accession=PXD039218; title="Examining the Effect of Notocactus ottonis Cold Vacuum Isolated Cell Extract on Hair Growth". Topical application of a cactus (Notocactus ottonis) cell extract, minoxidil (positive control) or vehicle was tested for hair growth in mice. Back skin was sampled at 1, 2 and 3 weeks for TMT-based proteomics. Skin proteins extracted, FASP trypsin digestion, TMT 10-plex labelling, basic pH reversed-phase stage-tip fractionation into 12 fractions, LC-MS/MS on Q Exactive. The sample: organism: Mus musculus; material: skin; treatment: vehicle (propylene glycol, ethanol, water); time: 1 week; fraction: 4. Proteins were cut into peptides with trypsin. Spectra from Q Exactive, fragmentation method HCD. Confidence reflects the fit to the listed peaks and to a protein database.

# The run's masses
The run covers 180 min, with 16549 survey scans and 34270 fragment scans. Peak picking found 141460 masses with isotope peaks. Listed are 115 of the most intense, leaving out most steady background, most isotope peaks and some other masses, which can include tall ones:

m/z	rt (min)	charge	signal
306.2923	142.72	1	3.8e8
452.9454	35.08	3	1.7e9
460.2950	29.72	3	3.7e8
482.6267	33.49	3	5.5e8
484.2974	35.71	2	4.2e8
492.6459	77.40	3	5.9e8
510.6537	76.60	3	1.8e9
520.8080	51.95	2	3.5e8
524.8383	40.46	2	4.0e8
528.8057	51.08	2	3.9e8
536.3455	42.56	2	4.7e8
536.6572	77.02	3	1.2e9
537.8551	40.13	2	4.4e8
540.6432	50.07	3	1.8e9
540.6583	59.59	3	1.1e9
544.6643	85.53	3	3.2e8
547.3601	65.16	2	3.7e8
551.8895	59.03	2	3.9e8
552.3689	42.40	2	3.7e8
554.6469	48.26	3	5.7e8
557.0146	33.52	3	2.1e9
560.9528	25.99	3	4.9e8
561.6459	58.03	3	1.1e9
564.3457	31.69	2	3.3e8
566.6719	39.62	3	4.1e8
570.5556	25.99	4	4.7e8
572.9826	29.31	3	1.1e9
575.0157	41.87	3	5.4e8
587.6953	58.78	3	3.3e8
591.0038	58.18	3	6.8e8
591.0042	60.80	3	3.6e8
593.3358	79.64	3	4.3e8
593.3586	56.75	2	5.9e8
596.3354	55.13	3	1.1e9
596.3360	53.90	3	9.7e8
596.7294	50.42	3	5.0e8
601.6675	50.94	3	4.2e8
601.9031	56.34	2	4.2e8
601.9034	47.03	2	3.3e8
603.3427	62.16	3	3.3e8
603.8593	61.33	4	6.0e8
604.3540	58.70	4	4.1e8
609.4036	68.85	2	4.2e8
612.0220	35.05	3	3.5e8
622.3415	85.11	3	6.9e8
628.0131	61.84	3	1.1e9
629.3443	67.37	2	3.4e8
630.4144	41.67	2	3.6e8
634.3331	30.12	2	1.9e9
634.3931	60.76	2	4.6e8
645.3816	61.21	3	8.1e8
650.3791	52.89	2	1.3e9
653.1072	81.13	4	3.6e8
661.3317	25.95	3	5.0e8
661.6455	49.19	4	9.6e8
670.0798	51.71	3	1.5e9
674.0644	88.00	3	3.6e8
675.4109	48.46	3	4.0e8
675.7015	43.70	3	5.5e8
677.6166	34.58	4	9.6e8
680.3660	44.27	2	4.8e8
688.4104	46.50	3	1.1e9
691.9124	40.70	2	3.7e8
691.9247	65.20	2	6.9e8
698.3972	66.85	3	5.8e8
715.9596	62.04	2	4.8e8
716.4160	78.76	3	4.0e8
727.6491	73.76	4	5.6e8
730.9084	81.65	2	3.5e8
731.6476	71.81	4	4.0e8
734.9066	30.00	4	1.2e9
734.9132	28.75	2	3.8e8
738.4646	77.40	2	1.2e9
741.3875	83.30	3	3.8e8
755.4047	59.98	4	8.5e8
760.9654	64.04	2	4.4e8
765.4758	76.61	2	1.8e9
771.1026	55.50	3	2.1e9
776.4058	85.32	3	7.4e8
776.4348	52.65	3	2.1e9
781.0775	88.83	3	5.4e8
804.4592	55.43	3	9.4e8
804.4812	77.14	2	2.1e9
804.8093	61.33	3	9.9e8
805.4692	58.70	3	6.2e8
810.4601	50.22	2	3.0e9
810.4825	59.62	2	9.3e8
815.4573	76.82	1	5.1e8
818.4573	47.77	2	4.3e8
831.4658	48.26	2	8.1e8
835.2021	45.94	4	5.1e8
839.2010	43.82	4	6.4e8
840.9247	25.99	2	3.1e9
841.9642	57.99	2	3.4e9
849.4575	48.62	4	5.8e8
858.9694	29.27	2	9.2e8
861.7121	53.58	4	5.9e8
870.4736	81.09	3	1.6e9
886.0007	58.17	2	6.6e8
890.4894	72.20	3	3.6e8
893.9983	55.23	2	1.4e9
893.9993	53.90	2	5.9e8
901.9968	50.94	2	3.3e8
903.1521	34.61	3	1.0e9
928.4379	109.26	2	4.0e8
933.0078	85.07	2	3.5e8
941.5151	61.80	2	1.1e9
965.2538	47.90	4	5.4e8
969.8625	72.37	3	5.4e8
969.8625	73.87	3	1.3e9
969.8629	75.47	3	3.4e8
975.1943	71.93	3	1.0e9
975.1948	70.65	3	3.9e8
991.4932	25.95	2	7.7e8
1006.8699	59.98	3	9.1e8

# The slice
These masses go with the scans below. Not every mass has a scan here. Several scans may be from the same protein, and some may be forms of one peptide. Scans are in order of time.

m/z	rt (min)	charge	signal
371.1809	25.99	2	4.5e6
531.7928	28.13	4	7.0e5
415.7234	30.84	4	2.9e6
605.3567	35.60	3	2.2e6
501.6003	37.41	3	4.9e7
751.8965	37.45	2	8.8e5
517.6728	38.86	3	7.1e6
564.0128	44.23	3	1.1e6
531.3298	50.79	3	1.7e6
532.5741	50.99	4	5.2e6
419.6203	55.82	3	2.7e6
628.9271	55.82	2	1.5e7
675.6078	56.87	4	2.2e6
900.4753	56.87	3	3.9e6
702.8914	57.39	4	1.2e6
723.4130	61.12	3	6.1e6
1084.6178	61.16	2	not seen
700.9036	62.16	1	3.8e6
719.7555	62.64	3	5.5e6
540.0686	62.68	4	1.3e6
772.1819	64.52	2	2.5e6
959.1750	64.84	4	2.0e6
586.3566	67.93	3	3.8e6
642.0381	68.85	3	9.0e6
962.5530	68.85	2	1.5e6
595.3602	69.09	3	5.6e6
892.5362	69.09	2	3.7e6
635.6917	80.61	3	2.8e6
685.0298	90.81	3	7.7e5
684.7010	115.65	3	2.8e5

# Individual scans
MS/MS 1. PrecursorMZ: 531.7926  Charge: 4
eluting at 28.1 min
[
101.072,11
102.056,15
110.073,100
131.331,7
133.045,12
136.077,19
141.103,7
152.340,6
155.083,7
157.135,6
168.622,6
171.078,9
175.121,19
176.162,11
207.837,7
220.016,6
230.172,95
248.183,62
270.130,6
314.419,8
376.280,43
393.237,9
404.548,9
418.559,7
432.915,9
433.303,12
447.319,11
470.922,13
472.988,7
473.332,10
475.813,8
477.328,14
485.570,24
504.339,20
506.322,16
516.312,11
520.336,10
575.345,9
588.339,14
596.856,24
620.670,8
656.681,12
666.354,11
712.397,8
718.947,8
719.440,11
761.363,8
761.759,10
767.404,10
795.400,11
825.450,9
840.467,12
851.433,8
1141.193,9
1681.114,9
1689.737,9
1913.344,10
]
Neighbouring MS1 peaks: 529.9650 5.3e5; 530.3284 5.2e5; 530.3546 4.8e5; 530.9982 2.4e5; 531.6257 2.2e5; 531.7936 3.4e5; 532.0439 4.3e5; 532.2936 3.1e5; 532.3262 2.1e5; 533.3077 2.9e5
Peptide call: no reliable match

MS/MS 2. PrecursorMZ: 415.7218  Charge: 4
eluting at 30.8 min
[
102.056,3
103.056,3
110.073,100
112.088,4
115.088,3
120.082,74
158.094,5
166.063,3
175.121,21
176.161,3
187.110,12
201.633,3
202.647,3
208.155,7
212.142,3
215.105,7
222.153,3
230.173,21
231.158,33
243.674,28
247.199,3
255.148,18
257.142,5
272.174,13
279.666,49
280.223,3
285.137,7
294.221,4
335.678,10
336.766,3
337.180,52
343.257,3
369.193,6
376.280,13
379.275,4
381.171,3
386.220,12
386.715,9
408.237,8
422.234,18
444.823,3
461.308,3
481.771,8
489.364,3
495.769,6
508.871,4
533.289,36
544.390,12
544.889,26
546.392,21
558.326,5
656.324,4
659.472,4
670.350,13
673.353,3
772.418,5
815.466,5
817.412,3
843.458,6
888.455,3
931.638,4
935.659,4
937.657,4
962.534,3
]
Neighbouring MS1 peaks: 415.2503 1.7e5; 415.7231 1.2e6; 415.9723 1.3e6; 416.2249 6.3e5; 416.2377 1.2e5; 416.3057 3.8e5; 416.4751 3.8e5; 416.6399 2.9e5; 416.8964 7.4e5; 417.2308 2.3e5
Peptide call: (tmt)-RGN(deam)DVAFHFNPR
Probability: 99%
From: Galectin-3 (Lgals3, P16110, Mus musculus)
Fragment annotation: 110.073 imm H, 120.082 imm F, 337.180 b4^2, 279.666 b3^2, 533.289 y4, 175.121 y1, 230.173 tag ion, 255.148 y2-NH3, 422.234 b6^2, 670.350 y5, 272.174 y2, 187.110 internal-DV-CO, 386.220 y3, 335.678 y5^2, 386.715 b5^2, 285.137 internal-FH, 215.105 internal-DV, 495.769 b7^2, 369.193 y3-NH3, 843.458 b6, 158.094 y1-NH3, 257.142 internal-FH-CO, 772.418 b5, 558.326 b3, 815.466 a6, 112.088 imm R-NH3, 656.324 b4-NH3, 673.353 b4, 817.412 y6, 888.455 y7, 222.153 b2^2

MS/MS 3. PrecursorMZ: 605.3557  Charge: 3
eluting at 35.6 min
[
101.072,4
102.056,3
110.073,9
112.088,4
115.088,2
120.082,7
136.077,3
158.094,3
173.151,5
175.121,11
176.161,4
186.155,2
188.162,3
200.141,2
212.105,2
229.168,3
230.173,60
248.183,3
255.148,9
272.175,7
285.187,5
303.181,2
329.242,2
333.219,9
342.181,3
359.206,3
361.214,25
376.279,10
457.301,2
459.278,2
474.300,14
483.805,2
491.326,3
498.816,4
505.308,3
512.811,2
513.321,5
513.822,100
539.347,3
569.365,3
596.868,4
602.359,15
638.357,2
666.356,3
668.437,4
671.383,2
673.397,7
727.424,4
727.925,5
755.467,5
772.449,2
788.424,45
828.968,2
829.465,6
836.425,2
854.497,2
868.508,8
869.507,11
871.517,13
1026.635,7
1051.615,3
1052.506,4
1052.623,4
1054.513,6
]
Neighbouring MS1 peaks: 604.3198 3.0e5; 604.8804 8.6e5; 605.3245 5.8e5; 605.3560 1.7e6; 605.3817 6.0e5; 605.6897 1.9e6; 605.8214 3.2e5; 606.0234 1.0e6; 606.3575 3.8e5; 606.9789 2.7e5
Peptide call: (tmt)-MLQADPNK(tmt)VSPR
Probability: 99%
From: RNA-splicing ligase RtcB homolog (Rtcb, Q99LF4, Mus musculus)
Fragment annotation: 513.822 y7^2, 230.173 tag ion, 788.424 b5, 361.214 b1, 602.359 b3, 474.300 b2, 175.121 y1, 255.148 y2-NH3, 333.219 a1, 1026.635 y7, 272.175 y2, 673.397 b4, 727.925 y11^2 isotope, 755.467 internal-PNK(tmt)VS, 668.437 internal-PNK(tmt)V, 727.424 y11^2, 112.088 imm R-NH3, 101.072 imm Q, 158.094 y1-NH3, 505.308 y7-NH3^2, 342.181 y3-NH3, 359.206 y3, 569.365 internal-PNK(tmt), 212.105 internal-PN

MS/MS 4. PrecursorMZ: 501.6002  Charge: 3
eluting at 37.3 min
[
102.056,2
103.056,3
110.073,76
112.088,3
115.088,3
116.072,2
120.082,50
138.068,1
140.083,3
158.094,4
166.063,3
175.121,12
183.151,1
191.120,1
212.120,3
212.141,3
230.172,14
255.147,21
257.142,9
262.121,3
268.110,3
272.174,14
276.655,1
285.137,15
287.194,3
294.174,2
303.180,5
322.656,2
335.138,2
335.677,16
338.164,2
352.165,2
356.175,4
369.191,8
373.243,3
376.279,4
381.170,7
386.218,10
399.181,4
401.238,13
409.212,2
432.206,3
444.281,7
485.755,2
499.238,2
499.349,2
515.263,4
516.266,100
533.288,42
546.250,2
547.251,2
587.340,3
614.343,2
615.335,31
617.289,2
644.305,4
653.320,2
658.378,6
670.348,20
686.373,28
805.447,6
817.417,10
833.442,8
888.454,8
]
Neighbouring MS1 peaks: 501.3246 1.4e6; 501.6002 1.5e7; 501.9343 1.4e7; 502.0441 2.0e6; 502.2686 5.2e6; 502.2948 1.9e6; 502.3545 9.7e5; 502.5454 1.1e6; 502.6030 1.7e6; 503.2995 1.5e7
Compared with scan 2, this peptide measures about 157.08 Da lighter. The peaks in common include scan 2's y1, y2, y3, y4, y5, y5^2, y6 and y7. Shifted by that mass: that scan's b3 to 401.238 (b2 here), b4 to 516.266 (b3 here), b5 to 615.335 (b4 here), b6 to 686.373 (b5 here).
Peptide call: (tmt)-GNDVAFHFNPR
Probability: 99%
From: Galectin-3 (Lgals3, P16110, Mus musculus)
Fragment annotation: 516.266 b3, 110.073 imm H, 120.082 imm F, 533.288 y4, 615.335 b4, 686.373 b5, 255.147 y2-NH3, 670.348 y5, 335.677 y5^2, 285.137 internal-FH, 272.174 y2, 230.172 tag ion, 401.238 b2, 175.121 y1, 817.417 y6, 386.218 y3, 257.142 internal-FH-CO, 369.191 y3-NH3, 833.442 b6, 888.454 y7, 658.378 a5, 805.447 a6, 399.181 internal-HFN, 158.094 y1-NH3, 356.175 internal-AFH, 287.194 b1, 112.088 imm R-NH3, 373.243 a2, 432.206 internal-FHF, 587.340 a4, 262.121 internal-FN, 653.320 y5-NH3, 409.212 y6^2, 546.250 internal-FHFN, 499.238 b3-NH3, 485.755 b7^2

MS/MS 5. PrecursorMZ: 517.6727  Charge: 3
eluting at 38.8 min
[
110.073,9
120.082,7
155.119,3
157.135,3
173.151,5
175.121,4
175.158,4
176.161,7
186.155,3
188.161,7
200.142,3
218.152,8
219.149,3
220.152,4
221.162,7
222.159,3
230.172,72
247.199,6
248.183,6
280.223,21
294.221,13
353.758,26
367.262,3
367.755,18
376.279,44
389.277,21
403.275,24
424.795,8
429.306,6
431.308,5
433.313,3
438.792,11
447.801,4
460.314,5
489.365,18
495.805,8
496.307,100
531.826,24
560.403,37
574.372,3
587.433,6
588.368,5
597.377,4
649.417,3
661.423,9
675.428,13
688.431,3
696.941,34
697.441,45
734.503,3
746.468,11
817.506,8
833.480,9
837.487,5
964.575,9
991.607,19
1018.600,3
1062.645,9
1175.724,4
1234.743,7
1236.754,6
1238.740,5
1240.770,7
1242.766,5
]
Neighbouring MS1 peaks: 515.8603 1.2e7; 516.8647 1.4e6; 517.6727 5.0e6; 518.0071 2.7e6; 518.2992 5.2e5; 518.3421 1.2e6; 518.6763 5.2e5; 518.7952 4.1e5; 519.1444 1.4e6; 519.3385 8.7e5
Peptide call: (tmt)-K(tmt)FAADAIK(tmt)
Probability: 99%
From: Transaldolase (Taldo1, Q93092, Mus musculus)
Fragment annotation: 496.307 b5^2, 230.172 tag ion, 376.279 y1, 560.403 y3, 531.826 b6^2, 403.275 b3^2, 991.607 b5, 367.755 b2^2, 489.365 y2, 294.221 b1^2, 675.428 y4, 438.792 b4^2, 746.468 y5, 964.575 y7, 1062.645 b6, 817.506 y6, 120.082 imm F, 587.433 b1, 588.368 b7^2, 1175.724 b7, 734.503 b2

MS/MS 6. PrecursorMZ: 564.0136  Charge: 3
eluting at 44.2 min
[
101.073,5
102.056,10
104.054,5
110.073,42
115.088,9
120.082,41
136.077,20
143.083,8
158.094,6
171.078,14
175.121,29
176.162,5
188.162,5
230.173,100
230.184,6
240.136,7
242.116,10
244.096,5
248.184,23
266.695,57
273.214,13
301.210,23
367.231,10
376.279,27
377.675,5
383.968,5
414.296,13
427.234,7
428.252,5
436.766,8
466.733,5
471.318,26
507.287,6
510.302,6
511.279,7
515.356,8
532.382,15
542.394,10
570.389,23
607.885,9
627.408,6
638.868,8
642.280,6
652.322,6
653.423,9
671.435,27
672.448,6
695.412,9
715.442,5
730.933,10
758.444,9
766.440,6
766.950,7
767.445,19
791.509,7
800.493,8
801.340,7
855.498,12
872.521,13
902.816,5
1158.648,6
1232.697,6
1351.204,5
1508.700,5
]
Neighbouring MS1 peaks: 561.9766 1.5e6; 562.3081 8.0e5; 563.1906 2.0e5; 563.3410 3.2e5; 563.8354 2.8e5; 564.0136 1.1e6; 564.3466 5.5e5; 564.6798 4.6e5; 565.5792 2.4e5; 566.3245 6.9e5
Peptide call: (tmt)-AIGVTFPQDK(tmt)R
Probability: 99%
From: Trans-1,2-dihydrobenzene-1,2-diol dehydrogenase (Dhdh, Q9DBB8, Mus musculus)
Fragment annotation: 230.173 tag ion, 266.695 y2^2, 120.082 imm F, 175.121 y1, 671.435 b5, 471.318 b3, 570.389 b4, 301.210 b1, 532.382 y2, 872.521 y5, 273.214 a1, 414.296 b2, 855.498 y5-NH3, 542.394 a4, 695.412 y10^2, 653.423 b5-H2O, 800.493 b6-H2O, 515.356 y2-NH3, 436.766 y5^2, 638.868 y9^2, 158.094 y1-NH3, 1158.648 b9, 510.302 y6^2, 428.252 y5-NH3^2, 101.073 imm Q, 244.096 internal-QD

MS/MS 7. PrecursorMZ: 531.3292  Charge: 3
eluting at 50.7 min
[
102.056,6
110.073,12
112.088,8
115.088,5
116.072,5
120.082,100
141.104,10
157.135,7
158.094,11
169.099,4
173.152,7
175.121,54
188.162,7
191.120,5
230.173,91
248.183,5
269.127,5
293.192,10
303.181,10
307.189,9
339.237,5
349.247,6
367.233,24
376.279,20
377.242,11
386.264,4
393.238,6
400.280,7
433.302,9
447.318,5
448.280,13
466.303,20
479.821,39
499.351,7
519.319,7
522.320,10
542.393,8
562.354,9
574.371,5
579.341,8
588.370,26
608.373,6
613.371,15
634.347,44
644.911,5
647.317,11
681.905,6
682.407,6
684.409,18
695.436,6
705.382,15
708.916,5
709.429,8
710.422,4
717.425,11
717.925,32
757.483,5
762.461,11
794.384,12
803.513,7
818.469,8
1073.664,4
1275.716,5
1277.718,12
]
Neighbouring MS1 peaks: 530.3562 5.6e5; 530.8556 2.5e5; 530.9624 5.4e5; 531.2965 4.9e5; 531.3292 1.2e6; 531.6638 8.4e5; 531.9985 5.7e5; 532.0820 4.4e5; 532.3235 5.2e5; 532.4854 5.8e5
Peptide call: (tmt)-FAADAIK(tmt)LER
Probability: 99%
From: Transaldolase (Taldo1, Q93092, Mus musculus)
Fragment annotation: 120.082 imm F, 230.173 tag ion, 175.121 y1, 634.347 b4, 479.821 y6^2, 588.370 b7^2, 705.382 b5, 448.280 b2, 158.094 y1-NH3, 377.242 b1, 818.469 b6, 709.429 b9^2, 112.088 imm R-NH3, 542.393 internal-AIK(tmt), 519.319 b3, 608.373 y9^2, 349.247 a1, 102.056 imm E, 757.483 y4-NH3, 644.911 b8^2, 1073.664 y7

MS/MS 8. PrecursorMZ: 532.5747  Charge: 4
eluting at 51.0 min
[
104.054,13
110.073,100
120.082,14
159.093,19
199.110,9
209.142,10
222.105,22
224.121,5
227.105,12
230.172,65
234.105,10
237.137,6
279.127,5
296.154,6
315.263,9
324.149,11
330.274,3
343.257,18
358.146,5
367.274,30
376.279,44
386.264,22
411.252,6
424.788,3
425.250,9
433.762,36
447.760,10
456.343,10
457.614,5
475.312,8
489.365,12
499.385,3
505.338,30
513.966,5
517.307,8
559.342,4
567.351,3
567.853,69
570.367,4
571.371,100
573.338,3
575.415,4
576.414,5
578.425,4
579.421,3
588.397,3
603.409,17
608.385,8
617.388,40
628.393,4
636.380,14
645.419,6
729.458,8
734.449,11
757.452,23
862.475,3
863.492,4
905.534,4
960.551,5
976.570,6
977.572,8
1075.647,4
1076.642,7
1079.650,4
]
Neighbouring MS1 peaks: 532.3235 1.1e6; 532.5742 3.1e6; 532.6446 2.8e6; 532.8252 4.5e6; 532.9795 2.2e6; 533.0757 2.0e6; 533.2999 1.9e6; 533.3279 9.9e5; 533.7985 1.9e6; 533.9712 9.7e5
Peptide call: (tmt)-ILDWHVANTDK(tmt)K(tmt)
Probability: 99%
From: Transaldolase (Taldo1, Q93092, Mus musculus)
Fragment annotation: 571.371 b3, 110.073 imm H, 567.853 y6^2, 230.172 tag ion, 376.279 y1, 617.388 y7^2, 367.274 y2^2, 757.452 b4, 159.093 imm W, 343.257 b1, 324.149 internal-WH, 456.343 b2, 209.142 internal-HV-CO, 447.760 b5^2, 315.263 a1, 729.458 a4, 608.385 y7-H2O^2, 475.312 y4^2, 296.154 internal-WH-CO, 237.137 internal-HV, 457.614 y8^3, 559.342 y6-NH3^2, 424.788 y3^2

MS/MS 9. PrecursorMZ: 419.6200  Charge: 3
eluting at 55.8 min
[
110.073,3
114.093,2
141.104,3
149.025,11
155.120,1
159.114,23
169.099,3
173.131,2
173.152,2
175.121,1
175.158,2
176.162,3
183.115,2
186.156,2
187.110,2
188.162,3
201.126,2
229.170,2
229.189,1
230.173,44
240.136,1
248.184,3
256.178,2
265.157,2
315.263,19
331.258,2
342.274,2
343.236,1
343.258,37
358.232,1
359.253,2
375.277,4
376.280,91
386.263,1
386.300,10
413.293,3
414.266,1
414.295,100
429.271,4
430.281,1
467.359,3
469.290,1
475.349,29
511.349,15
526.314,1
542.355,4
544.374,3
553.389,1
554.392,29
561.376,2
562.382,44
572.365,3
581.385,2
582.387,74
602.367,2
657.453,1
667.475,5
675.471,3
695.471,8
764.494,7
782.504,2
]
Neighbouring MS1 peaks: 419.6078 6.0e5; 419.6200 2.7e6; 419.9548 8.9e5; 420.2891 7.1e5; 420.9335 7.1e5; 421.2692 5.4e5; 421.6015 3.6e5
Peptide call: (tmt)-LAPALSVK(tmt)
Probability: 99%
From: Transaldolase (Taldo1, Q93092, Mus musculus)
Fragment annotation: 414.295 b2, 376.280 y1, 582.387 b4, 230.173 tag ion, 562.382 y3, 343.258 b1, 554.392 a4, 475.349 y2, 159.114 internal-SV-CO, 315.263 a1, 511.349 b3, 386.300 a2, 695.471 b5, 764.494 b6-H2O, 667.475 a5, 675.471 y4, 141.104 internal-AP-CO, 169.099 internal-AP, 544.374 y3-H2O, 187.110 internal-SV, 201.126 internal-LS, 183.115 internal-LS-H2O, 359.253 y1-NH3, 782.504 b6, 173.131 internal-LS-CO, 657.453 y4-H2O, 240.136 internal-APA

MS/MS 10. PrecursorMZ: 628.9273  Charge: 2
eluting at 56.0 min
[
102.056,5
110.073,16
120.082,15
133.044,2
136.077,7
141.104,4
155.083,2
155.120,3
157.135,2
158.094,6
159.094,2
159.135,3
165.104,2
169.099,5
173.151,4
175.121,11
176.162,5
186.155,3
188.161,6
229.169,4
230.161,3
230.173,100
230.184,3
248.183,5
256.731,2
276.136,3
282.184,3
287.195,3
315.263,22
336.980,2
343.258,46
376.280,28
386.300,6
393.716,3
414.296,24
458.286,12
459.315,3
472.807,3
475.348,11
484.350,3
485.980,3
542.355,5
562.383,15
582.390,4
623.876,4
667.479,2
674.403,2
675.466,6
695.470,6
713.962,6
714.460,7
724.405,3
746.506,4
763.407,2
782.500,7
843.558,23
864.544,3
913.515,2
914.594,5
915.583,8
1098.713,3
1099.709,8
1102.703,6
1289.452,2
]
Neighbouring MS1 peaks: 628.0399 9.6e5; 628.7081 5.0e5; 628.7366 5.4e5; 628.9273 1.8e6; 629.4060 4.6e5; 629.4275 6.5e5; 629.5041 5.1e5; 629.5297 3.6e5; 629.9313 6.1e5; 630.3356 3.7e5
The same neutral mass as scan 9, at another charge and at about the same time. The peaks in common include scan 9's b2, b4, b5, b6, y1, y2, y3 and y4.
Peptide call: (tmt)-LAPALSVK(tmt)
Probability: 99%
From: Transaldolase (Taldo1, Q93092, Mus musculus)
Fragment annotation: 230.173 tag ion, 343.258 b1, 376.280 y1, 414.296 b2, 843.558 y6, 315.263 a1, 562.383 y3, 475.348 y2, 782.500 b6, 386.300 a2, 675.466 y4, 695.470 b5, 914.594 y7, 746.506 y5, 582.390 b4, 282.184 internal-PAL, 667.479 a5

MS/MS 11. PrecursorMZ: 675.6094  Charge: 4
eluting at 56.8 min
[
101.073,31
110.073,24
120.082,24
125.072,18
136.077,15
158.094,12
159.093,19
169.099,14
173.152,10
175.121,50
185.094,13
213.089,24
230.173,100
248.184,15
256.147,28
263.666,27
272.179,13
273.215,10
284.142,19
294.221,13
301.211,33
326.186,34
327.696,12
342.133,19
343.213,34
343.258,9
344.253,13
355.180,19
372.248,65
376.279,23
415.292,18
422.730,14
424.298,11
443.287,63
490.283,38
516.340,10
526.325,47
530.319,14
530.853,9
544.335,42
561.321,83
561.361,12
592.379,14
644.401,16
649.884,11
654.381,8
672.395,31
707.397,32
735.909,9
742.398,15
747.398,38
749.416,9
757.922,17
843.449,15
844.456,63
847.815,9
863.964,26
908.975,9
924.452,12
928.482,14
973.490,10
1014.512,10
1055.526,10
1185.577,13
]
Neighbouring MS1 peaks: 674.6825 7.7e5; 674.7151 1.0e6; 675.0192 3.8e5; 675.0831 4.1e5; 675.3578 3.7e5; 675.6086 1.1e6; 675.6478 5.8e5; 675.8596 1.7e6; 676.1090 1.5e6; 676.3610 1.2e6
Peptide call: (tmt)-AAATQPDGK(tmt)DTPDEPWAFPAR
Probability: 99%
From: Staphylococcal nuclease domain-containing protein 1 (Snd1, Q78PY7, Mus musculus)
Fragment annotation: 230.173 tag ion, 561.321 y5, 372.248 b2, 844.456 y7, 443.287 b3, 175.121 y1, 526.325 b4-H2O, 544.335 b4, 490.283 y4, 747.398 y6, 343.213 y3, 326.186 y3-NH3, 301.211 b1, 707.397 b10^2, 101.073 imm Q, 672.395 b5, 256.147 internal-PW-CO, 863.964 b13^2, 213.089 internal-PD, 120.082 imm F, 342.133 internal-PDE, 355.180 internal-PWA, 284.142 internal-PW, 159.093 imm W, 415.292 a3, 757.922 b11^2, 644.401 a5, 843.449 internal-PDGK(tmt)DT, 742.398 internal-PDGK(tmt)D, 530.319 internal-DGK(tmt), 169.099 internal-PA, 422.730 y7^2, 928.482 b14^2, 344.253 a2, 185.094 internal-PD-CO, 1185.577 y10, 158.094 y1-NH3, 649.884 b9^2, 1014.512 y16^2, 273.215 a1, 516.340 a4, 749.416 b11-NH3^2, 654.381 b5-H2O

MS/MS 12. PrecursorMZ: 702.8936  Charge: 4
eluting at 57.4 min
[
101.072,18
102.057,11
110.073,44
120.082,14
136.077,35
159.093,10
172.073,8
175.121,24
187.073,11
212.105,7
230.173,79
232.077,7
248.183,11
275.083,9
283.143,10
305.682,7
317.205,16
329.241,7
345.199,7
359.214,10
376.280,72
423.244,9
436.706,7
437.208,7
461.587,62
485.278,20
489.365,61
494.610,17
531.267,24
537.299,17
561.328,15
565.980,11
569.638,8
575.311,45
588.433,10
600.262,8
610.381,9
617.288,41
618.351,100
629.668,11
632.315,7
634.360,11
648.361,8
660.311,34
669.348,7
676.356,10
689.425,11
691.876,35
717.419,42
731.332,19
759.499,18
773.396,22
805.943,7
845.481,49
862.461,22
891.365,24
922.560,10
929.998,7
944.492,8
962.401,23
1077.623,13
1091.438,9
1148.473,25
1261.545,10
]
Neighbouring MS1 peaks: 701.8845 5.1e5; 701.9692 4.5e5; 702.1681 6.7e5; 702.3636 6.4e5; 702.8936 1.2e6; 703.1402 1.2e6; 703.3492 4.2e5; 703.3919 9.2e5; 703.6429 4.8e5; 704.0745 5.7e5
Peptide call: (tmt)-DADEIHK(tmt)DVQNYYGNVLK(tmt)
Probability: 99%
From: Arsenite methyltransferase (As3mt, Q91WU5, Mus musculus)
Fragment annotation: 230.173 tag ion, 376.280 y1, 461.587 b8^3, 489.365 y2, 575.311 b11^3, 110.073 imm H, 136.077 imm Y, 691.876 b8^2, 660.311 b4, 531.267 b3, 773.396 b5, 862.461 b11^2, 759.499 y5, 101.072 imm Q, 537.299 b10^3, 494.610 b9^3, 317.205 a1, 187.073 internal-AD, 629.668 b12^3, 634.360 b7^2, 102.057 imm E, 588.433 y3, 922.560 y6, 423.244 b7^3, 172.073 internal-GN, 632.315 a4, 345.199 b1
Probably mixed in: (tmt)-SPFGVQIGEAC(cam)NPNAC(cam)R (3+, m/z 702.68): 175.121 y1, 561.328 b3, 617.288 y5, 618.351 b4, 717.419 b5, 731.332 y6, 845.481 b6, 891.365 y7, 962.401 y8, 1148.473 y10

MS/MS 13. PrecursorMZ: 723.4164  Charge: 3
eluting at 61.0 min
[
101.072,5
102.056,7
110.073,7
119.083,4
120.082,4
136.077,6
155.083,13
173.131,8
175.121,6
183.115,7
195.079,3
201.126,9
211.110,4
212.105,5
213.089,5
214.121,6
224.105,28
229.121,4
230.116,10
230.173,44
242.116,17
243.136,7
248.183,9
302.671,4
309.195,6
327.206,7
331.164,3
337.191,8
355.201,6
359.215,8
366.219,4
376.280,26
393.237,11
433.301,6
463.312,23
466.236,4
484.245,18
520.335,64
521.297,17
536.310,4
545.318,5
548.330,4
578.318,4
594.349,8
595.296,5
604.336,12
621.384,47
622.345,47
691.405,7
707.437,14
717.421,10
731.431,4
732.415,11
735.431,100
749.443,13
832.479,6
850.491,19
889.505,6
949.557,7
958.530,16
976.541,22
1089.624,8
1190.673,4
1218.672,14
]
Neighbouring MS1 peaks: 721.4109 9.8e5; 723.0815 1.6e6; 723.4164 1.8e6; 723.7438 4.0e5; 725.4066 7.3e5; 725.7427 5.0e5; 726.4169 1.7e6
Peptide call: (tmt)-YQTLPGSLEVTQTGSK(tmt) via the M+1 peak
Probability: 99%
From: Desmoglein-3 (Dsg3, O35902, Mus musculus)
Fragment annotation: 735.431 b4, 520.335 y3, 622.345 b3, 621.384 y4, 230.173 tag ion, 224.105 internal-PGS-H2O, 376.280 y1, 463.312 y2, 976.541 b7, 850.491 y6, 484.245 internal-PGSLE, 242.116 internal-PGS, 521.297 b2, 958.530 b7-H2O, 1218.672 b9, 707.437 a4, 749.443 y5, 155.083 internal-PG, 604.336 b3-H2O, 732.415 y5-NH3, 393.237 b1, 717.421 b4-H2O, 230.116 internal-QT, 201.126 internal-SL, 1089.624 b8, 173.131 internal-SL-CO, 594.349 a3, 102.056 imm E, 243.136 internal-LE, 183.115 internal-SL-H2O, 949.557 y7, 889.505 b6, 832.479 b5, 136.077 imm Y, 355.201 internal-LPGS, 212.105 internal-QT-H2O, 101.072 imm Q, 366.219 y5-H2O^2, 211.110 internal-EV-H2O, 731.431 y5-H2O, 1190.673 a9, 229.121 internal-EV, 331.164 internal-TQT

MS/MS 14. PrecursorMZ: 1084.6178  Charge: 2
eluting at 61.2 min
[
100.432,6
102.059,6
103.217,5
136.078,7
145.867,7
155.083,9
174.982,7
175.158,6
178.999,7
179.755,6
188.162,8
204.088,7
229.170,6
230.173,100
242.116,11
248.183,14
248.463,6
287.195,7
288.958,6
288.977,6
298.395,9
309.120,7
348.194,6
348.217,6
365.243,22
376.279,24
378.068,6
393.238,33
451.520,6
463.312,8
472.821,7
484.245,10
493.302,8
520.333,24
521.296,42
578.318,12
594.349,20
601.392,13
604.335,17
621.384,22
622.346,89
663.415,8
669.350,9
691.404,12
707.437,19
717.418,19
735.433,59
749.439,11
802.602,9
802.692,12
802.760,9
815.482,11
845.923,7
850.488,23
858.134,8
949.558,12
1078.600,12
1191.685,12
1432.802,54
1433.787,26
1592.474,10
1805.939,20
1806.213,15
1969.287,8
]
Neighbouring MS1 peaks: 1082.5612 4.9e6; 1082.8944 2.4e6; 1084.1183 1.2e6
Peptide call: (tmt)-YQTLPGSLEVTQTGSK(tmt) via the M+1 peak
Probability: 99%
From: Desmoglein-3 (Dsg3, O35902, Mus musculus)
Fragment annotation: 230.173 tag ion, 622.346 b3, 735.433 b4, 1432.802 y12, 521.296 b2, 393.238 b1, 376.279 y1, 520.333 y3, 850.488 y6, 365.243 a1, 621.384 y4, 594.349 a3, 707.437 a4, 717.418 b4-H2O, 604.335 b3-H2O, 1191.685 y9, 949.558 y7, 1078.600 y8, 749.439 y5, 242.116 internal-PGS, 484.245 internal-PGSLE, 155.083 internal-PG, 463.312 y2, 493.302 a2, 136.078 imm Y

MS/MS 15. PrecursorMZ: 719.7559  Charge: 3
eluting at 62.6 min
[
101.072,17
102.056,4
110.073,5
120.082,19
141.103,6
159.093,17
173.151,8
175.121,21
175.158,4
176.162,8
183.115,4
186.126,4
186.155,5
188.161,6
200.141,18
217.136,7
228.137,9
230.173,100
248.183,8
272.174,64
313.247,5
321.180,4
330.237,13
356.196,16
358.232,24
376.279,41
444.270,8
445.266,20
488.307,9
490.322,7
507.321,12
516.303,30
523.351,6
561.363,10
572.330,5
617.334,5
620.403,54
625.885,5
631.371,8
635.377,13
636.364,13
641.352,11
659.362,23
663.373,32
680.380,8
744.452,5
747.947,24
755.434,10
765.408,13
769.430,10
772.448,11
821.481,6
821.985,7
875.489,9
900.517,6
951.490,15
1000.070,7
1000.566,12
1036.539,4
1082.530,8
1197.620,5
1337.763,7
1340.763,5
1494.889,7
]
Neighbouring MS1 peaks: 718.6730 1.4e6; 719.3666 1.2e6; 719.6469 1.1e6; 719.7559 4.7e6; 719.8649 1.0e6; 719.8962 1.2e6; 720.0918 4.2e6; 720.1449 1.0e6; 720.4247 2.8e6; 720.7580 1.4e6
Peptide call: (tmt)-QSAFPFESGK(tmt)PFK(tmt)
Probability: 99%
From: Galectin-3 (Lgals3, P16110, Mus musculus)
Fragment annotation: 230.173 tag ion, 620.403 y3, 376.279 y1, 663.373 b4, 516.303 b3, 747.947 y9^2, 358.232 b1, 445.266 b2, 120.082 imm F, 101.072 imm Q, 635.377 a4, 330.237 a1, 769.430 b10^2, 561.363 y6^2, 488.307 a3, 875.489 internal-PFESGK(tmt), 631.371 internal-ESGK(tmt), 1494.889 y9, 821.985 y10^2 isotope, 900.517 y12^2, 523.351 y2, 821.481 y10^2, 625.885 y7^2, 1036.539 b7, 102.056 imm E

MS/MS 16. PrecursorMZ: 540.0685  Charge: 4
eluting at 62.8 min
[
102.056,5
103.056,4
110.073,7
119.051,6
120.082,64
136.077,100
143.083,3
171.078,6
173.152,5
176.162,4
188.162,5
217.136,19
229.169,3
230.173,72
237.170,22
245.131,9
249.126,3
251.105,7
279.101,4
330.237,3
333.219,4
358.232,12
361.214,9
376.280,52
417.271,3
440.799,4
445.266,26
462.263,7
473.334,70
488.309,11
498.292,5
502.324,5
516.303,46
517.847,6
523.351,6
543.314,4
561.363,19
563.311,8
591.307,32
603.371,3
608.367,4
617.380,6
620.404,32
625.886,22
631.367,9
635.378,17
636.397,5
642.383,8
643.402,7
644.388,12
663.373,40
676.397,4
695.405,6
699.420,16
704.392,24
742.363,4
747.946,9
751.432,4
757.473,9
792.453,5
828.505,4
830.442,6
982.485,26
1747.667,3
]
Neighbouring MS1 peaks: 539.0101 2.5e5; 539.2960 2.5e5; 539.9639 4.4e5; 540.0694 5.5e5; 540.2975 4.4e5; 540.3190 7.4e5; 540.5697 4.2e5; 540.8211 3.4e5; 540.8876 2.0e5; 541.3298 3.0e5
Same neutral mass as scan 15, at another charge and at about the same time. Shared peaks include scan 15's b3, b4, y1, y2, y3, y6^2, y7^2 and y9^2.
Peptide call: (tmt)-QSAFPFESGK(tmt)PFK(tmt)
Probability: 99%
From: Galectin-3 (Lgals3, P16110, Mus musculus)
Fragment annotation: 230.173 tag ion, 120.082 imm F, 376.280 y1, 516.303 b3, 663.373 b4, 620.404 y3, 445.266 b2, 625.886 y7^2, 561.363 y6^2, 635.378 a4, 699.420 y8^2, 358.232 b1, 488.309 a3, 747.946 y9^2, 631.367 internal-ESGK(tmt), 517.847 y5^2, 523.351 y2, 102.056 imm E, 502.324 internal-SGK(tmt), 498.292 b3-H2O, 417.271 a2, 330.237 a1, 603.371 y3-NH3
Probably mixed in: (tmt)-EITALAPSTMK(tmt) (3+, m/z 540.66): 608.367 y3, 644.388 b4, 695.405 y4, 757.473 b5, 792.453 y5

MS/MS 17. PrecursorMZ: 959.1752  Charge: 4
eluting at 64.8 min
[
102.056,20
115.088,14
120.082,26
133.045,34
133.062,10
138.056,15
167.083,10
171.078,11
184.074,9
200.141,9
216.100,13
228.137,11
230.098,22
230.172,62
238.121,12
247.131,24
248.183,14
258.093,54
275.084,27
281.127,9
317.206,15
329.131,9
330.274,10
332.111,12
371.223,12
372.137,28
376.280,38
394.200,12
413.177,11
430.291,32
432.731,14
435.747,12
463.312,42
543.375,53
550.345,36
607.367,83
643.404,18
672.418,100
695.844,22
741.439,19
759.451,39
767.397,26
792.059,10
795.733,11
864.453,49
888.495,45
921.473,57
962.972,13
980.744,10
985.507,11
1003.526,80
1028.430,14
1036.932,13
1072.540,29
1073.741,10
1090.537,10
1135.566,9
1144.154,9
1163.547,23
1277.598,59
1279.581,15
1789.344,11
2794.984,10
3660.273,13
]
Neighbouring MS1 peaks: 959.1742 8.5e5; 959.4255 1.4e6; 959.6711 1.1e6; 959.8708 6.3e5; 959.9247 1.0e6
Peptide call: no confident match

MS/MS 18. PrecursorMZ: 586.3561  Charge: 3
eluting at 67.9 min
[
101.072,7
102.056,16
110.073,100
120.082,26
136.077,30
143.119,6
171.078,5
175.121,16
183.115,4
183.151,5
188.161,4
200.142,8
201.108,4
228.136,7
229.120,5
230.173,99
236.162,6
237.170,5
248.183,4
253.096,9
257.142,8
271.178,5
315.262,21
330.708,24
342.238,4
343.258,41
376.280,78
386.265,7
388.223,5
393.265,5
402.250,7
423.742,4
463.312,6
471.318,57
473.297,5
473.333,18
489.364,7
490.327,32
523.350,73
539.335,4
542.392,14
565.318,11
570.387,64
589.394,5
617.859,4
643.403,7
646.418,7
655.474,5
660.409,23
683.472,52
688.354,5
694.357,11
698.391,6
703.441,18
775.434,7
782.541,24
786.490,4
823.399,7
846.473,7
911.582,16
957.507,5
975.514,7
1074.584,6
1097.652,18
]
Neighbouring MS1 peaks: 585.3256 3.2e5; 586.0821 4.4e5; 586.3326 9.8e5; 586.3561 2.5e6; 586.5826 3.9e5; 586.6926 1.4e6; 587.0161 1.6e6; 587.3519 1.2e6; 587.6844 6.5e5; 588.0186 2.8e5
Peptide call: (tmt)-IQVLVEADHFK(tmt)
Probability: 99%
From: Galectin-3 (Lgals3, P16110, Mus musculus)
Fragment annotation: 110.073 imm H, 230.173 tag ion, 376.280 y1, 523.350 y2, 570.387 b3, 471.318 b2, 683.472 b4, 343.258 b1, 120.082 imm F, 782.541 b5, 330.708 y3^2, 660.409 y3, 315.262 a1, 1097.652 b8, 102.056 imm E, 911.582 b6, 542.392 a3, 253.096 internal-DH, 200.142 internal-QV-CO, 101.072 imm Q, 846.473 y5, 228.136 internal-QV, 775.434 y4, 975.514 y6, 1074.584 y7, 388.223 y4^2, 229.120 internal-VE, 655.474 a4, 957.507 y6-H2O, 423.742 y5^2, 617.859 b9^2

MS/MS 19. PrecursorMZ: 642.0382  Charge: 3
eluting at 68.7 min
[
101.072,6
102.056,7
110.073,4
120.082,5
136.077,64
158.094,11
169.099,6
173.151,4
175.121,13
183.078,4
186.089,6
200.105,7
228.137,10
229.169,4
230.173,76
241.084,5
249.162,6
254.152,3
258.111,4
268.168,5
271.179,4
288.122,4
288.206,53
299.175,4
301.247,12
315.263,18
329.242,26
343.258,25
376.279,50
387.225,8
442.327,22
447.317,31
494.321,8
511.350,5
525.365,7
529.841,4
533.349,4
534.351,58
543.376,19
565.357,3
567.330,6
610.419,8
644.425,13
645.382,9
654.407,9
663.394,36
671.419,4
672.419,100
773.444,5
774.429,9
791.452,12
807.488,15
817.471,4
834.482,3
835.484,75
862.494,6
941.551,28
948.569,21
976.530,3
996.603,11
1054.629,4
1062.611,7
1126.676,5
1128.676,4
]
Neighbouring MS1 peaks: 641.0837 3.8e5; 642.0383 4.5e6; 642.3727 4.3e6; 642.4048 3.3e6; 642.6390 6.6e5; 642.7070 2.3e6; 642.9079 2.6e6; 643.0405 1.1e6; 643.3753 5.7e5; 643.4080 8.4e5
Peptide call: (tmt)-VITEYLNAQESAK(tmt)
Probability: 99%
From: Staphylococcal nuclease domain-containing protein 1 (Snd1, Q78PY7, Mus musculus)
Fragment annotation: 672.419 b4, 230.173 tag ion, 835.484 b5, 136.077 imm Y, 534.351 y3, 376.279 y1, 663.394 y4, 447.317 y2, 329.242 b1, 442.327 b2, 948.569 b6, 543.376 b3, 807.488 a5, 644.425 a4, 791.452 y5, 301.247 a1, 158.094 internal-NA-CO, 228.137 internal-LN, 645.382 y4-H2O, 774.429 y5-NH3, 654.407 b4-H2O, 387.225 y5-H2O^2, 1062.611 b7, 102.056 imm E, 525.365 b3-H2O, 200.105 internal-AQ, 101.072 imm Q, 862.494 y6, 186.089 internal-NA, 773.444 y5-H2O, 299.175 internal-LNA, 817.471 b5-H2O, 258.111 internal-QE, 288.122 internal-ESA, 976.530 y7

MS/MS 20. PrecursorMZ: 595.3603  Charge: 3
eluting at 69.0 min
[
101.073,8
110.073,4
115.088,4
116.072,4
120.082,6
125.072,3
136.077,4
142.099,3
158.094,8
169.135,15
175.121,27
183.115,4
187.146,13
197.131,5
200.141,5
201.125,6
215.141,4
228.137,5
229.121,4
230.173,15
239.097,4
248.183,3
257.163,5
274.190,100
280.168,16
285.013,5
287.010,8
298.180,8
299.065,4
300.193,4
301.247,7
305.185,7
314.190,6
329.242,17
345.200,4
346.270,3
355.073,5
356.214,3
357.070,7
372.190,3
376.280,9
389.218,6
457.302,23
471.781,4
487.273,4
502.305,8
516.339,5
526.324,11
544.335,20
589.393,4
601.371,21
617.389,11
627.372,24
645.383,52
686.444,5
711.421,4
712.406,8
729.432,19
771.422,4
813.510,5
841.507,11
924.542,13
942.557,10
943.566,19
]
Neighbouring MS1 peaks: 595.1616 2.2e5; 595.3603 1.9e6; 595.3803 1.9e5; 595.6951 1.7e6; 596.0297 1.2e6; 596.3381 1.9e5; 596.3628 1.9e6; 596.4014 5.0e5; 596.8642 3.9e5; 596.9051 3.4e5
Peptide call: (tmt)-VQSTPVTIQVIDVR
Probability: 99%
From: Desmoglein-3 (Dsg3, O35902, Mus musculus)
Fragment annotation: 274.190 y2, 645.383 b4, 175.121 y1, 627.372 b4-H2O, 457.302 b2, 601.371 y5, 544.335 b3, 943.566 y8, 729.432 y6, 329.242 b1, 280.168 internal-TPV-H2O, 169.135 internal-PV-CO, 230.173 tag ion, 924.542 b7-H2O, 187.146 internal-TI-CO, 617.389 a4, 526.324 b3-H2O, 841.507 b6, 942.557 b7, 158.094 y1-NH3, 712.406 y6-NH3, 502.305 y4, 101.073 imm Q, 298.180 internal-TPV, 301.247 a1, 201.125 internal-VT, 389.218 y3, 516.339 a3, 197.131 internal-PV, 813.510 a6, 228.137 internal-QV, 200.141 internal-QV-CO, 257.163 y2-NH3, 711.421 y6-H2O, 183.115 internal-VT-H2O, 215.141 internal-TI, 229.121 internal-ID, 372.190 y3-NH3, 356.214 y6-H2O^2

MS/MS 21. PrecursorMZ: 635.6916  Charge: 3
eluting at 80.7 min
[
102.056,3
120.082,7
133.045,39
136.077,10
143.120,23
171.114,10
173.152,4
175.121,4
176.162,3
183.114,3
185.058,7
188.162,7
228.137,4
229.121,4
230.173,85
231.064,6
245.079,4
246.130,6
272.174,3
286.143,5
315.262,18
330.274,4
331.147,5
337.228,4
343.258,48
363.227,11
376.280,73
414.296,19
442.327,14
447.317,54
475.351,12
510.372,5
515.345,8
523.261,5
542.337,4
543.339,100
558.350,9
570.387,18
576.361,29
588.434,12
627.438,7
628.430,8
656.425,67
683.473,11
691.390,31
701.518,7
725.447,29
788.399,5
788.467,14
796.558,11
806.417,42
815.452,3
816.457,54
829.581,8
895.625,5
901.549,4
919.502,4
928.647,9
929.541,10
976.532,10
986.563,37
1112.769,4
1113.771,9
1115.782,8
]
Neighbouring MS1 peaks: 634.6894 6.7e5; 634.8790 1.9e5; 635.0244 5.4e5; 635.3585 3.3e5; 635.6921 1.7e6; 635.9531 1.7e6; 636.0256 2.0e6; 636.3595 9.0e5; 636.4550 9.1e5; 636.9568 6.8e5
Peptide call: (tmt)-LAEIC(cam)LGIDDEAK(tmt)
Probability: 99%
From: Desmoglein-3 (Dsg3, O35902, Mus musculus)
Fragment annotation: 543.339 b3, 230.173 tag ion, 376.280 y1, 656.425 b4, 816.457 b5, 447.317 y2, 343.258 b1, 806.417 y5, 133.045 imm C(cam), 986.563 b7, 691.390 y4, 576.361 y3, 143.120 internal-LG-CO, 414.296 b2, 315.262 a1, 788.467 a5, 929.541 b6, 976.532 y7, 171.114 internal-LG, 558.350 y3-H2O, 628.430 a4, 515.345 a3, 231.064 internal-DD, 286.143 internal-GID, 331.147 internal-C(cam)LG, 788.399 y5-H2O, 245.079 internal-DE, 229.121 internal-ID, 919.502 y6, 901.549 a6, 102.056 imm E
Probably mixed in: (tmt)-LVQLLVK(tmt) (2+, m/z 635.95): 442.327 b2, 475.351 y2, 570.387 b3, 588.434 y3, 683.473 b4, 701.518 y4, 796.558 b5, 829.581 y5, 895.625 b6, 928.647 y6

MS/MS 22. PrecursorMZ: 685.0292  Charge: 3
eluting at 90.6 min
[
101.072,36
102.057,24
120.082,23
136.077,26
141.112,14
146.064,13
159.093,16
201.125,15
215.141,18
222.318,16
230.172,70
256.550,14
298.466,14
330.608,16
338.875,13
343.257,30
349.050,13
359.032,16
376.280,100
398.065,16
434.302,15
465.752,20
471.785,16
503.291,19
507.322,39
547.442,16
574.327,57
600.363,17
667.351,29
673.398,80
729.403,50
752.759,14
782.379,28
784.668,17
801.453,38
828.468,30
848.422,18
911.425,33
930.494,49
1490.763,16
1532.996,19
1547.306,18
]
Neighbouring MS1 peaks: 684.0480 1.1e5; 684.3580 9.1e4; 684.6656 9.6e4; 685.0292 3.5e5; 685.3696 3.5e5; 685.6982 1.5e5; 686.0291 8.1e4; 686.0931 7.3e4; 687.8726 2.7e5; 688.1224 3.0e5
Peptide call: (tmt)-IC(cam)AVQEVIEDC(cam)MK(tmt)
Probability: 99%
From: BAG family molecular chaperone regulator 5 (Bag5, Q8CI32, Mus musculus)
Fragment annotation: 376.280 y1, 673.398 b4, 230.172 tag ion, 574.327 b3, 930.494 b6, 507.322 y2, 801.453 b5, 101.072 imm Q, 911.425 y5, 343.257 b1, 667.351 y3, 782.379 y4, 102.057 imm E, 503.291 b2

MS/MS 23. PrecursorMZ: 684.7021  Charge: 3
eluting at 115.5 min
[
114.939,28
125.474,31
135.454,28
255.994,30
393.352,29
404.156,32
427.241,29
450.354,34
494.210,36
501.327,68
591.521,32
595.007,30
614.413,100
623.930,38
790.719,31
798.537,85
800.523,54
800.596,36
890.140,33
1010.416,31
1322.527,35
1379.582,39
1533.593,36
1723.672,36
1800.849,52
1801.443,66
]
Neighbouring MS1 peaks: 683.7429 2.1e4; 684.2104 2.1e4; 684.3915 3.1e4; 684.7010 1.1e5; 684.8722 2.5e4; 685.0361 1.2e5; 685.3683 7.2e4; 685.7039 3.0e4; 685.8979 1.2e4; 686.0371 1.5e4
Peptide call: (tmt)-GTLIALLMGVDSSETC(cam)R
Probability: 90%
From: BAG family molecular chaperone regulator 5 (Bag5, Q8CI32, Mus musculus)
Fragment annotation: 614.413 b4, 798.537 b6, 501.327 b3, 1010.416 y9

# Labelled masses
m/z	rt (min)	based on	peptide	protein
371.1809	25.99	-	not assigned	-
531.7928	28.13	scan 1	not assigned	-
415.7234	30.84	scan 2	(tmt)-RGN(deam)DVAFHFNPR	Lgals3
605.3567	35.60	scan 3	(tmt)-MLQADPNK(tmt)VSPR	Rtcb
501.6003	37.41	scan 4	(tmt)-GNDVAFHFNPR	Lgals3
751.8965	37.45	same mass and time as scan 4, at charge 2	(tmt)-GNDVAFHFNPR	Lgals3
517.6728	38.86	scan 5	(tmt)-K(tmt)FAADAIK(tmt)	Taldo1
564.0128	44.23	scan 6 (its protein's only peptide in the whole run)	(tmt)-AIGVTFPQDK(tmt)R	Dhdh (rests on one peptide)
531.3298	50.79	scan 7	(tmt)-FAADAIK(tmt)LER	Taldo1
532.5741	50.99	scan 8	(tmt)-ILDWHVANTDK(tmt)K(tmt)	Taldo1
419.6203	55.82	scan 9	(tmt)-LAPALSVK(tmt)	Taldo1
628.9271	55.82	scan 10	(tmt)-LAPALSVK(tmt)	Taldo1
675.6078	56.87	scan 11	(tmt)-AAATQPDGK(tmt)DTPDEPWAFPAR	Snd1
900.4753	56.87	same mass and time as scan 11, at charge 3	(tmt)-AAATQPDGK(tmt)DTPDEPWAFPAR	Snd1
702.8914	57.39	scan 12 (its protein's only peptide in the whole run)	(tmt)-DADEIHK(tmt)DVQNYYGNVLK(tmt)	As3mt (rests on one peptide)
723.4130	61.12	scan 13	(tmt)-YQTLPGSLEVTQTGSK(tmt) via the M+1 peak	Dsg3
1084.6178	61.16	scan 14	(tmt)-YQTLPGSLEVTQTGSK(tmt) via the M+1 peak	Dsg3
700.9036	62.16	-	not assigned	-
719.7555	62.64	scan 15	(tmt)-QSAFPFESGK(tmt)PFK(tmt)	Lgals3
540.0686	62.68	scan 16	(tmt)-QSAFPFESGK(tmt)PFK(tmt)	Lgals3
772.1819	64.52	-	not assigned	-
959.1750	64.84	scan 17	not assigned	-
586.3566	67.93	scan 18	(tmt)-IQVLVEADHFK(tmt)	Lgals3
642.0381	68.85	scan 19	(tmt)-VITEYLNAQESAK(tmt)	Snd1
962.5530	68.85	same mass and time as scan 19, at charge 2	(tmt)-VITEYLNAQESAK(tmt)	Snd1
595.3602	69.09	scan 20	(tmt)-VQSTPVTIQVIDVR	Dsg3
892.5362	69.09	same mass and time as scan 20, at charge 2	(tmt)-VQSTPVTIQVIDVR	Dsg3
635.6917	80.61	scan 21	(tmt)-LAEIC(cam)LGIDDEAK(tmt)	Dsg3
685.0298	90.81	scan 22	(tmt)-IC(cam)AVQEVIEDC(cam)MK(tmt)	Bag5
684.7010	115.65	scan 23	(tmt)-GTLIALLMGVDSSETC(cam)R	Bag5

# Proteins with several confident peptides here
- Scans 2, 4, 15, 16 and 18: 4 peptides of Galectin-3 (Lgals3, P16110, Mus musculus). These scans cover residues 165-176 and 201-224 of its 264 residues.
- Scans 5, 7, 8, 9 and 10: 4 peptides of Transaldolase (Taldo1, Q93092, Mus musculus). These scans cover residues 193-204, 270-277 and 314-324 of its 337 residues.
- Scans 11 and 19: 2 peptides of Staphylococcal nuclease domain-containing protein 1 (Snd1, Q78PY7, Mus musculus). These scans cover residues 63-83 and 874-886 of its 910 residues.
- Scans 13, 14, 20 and 21: 3 peptides of Desmoglein-3 (Dsg3, O35902, Mus musculus). These scans cover residues 365-378, 834-846 and 876-891 of its 993 residues.
- Scans 22 and 23: 2 peptides of BAG family molecular chaperone regulator 5 (Bag5, Q8CI32, Mus musculus). These scans cover residues 156-168 and 198-214 of its 447 residues.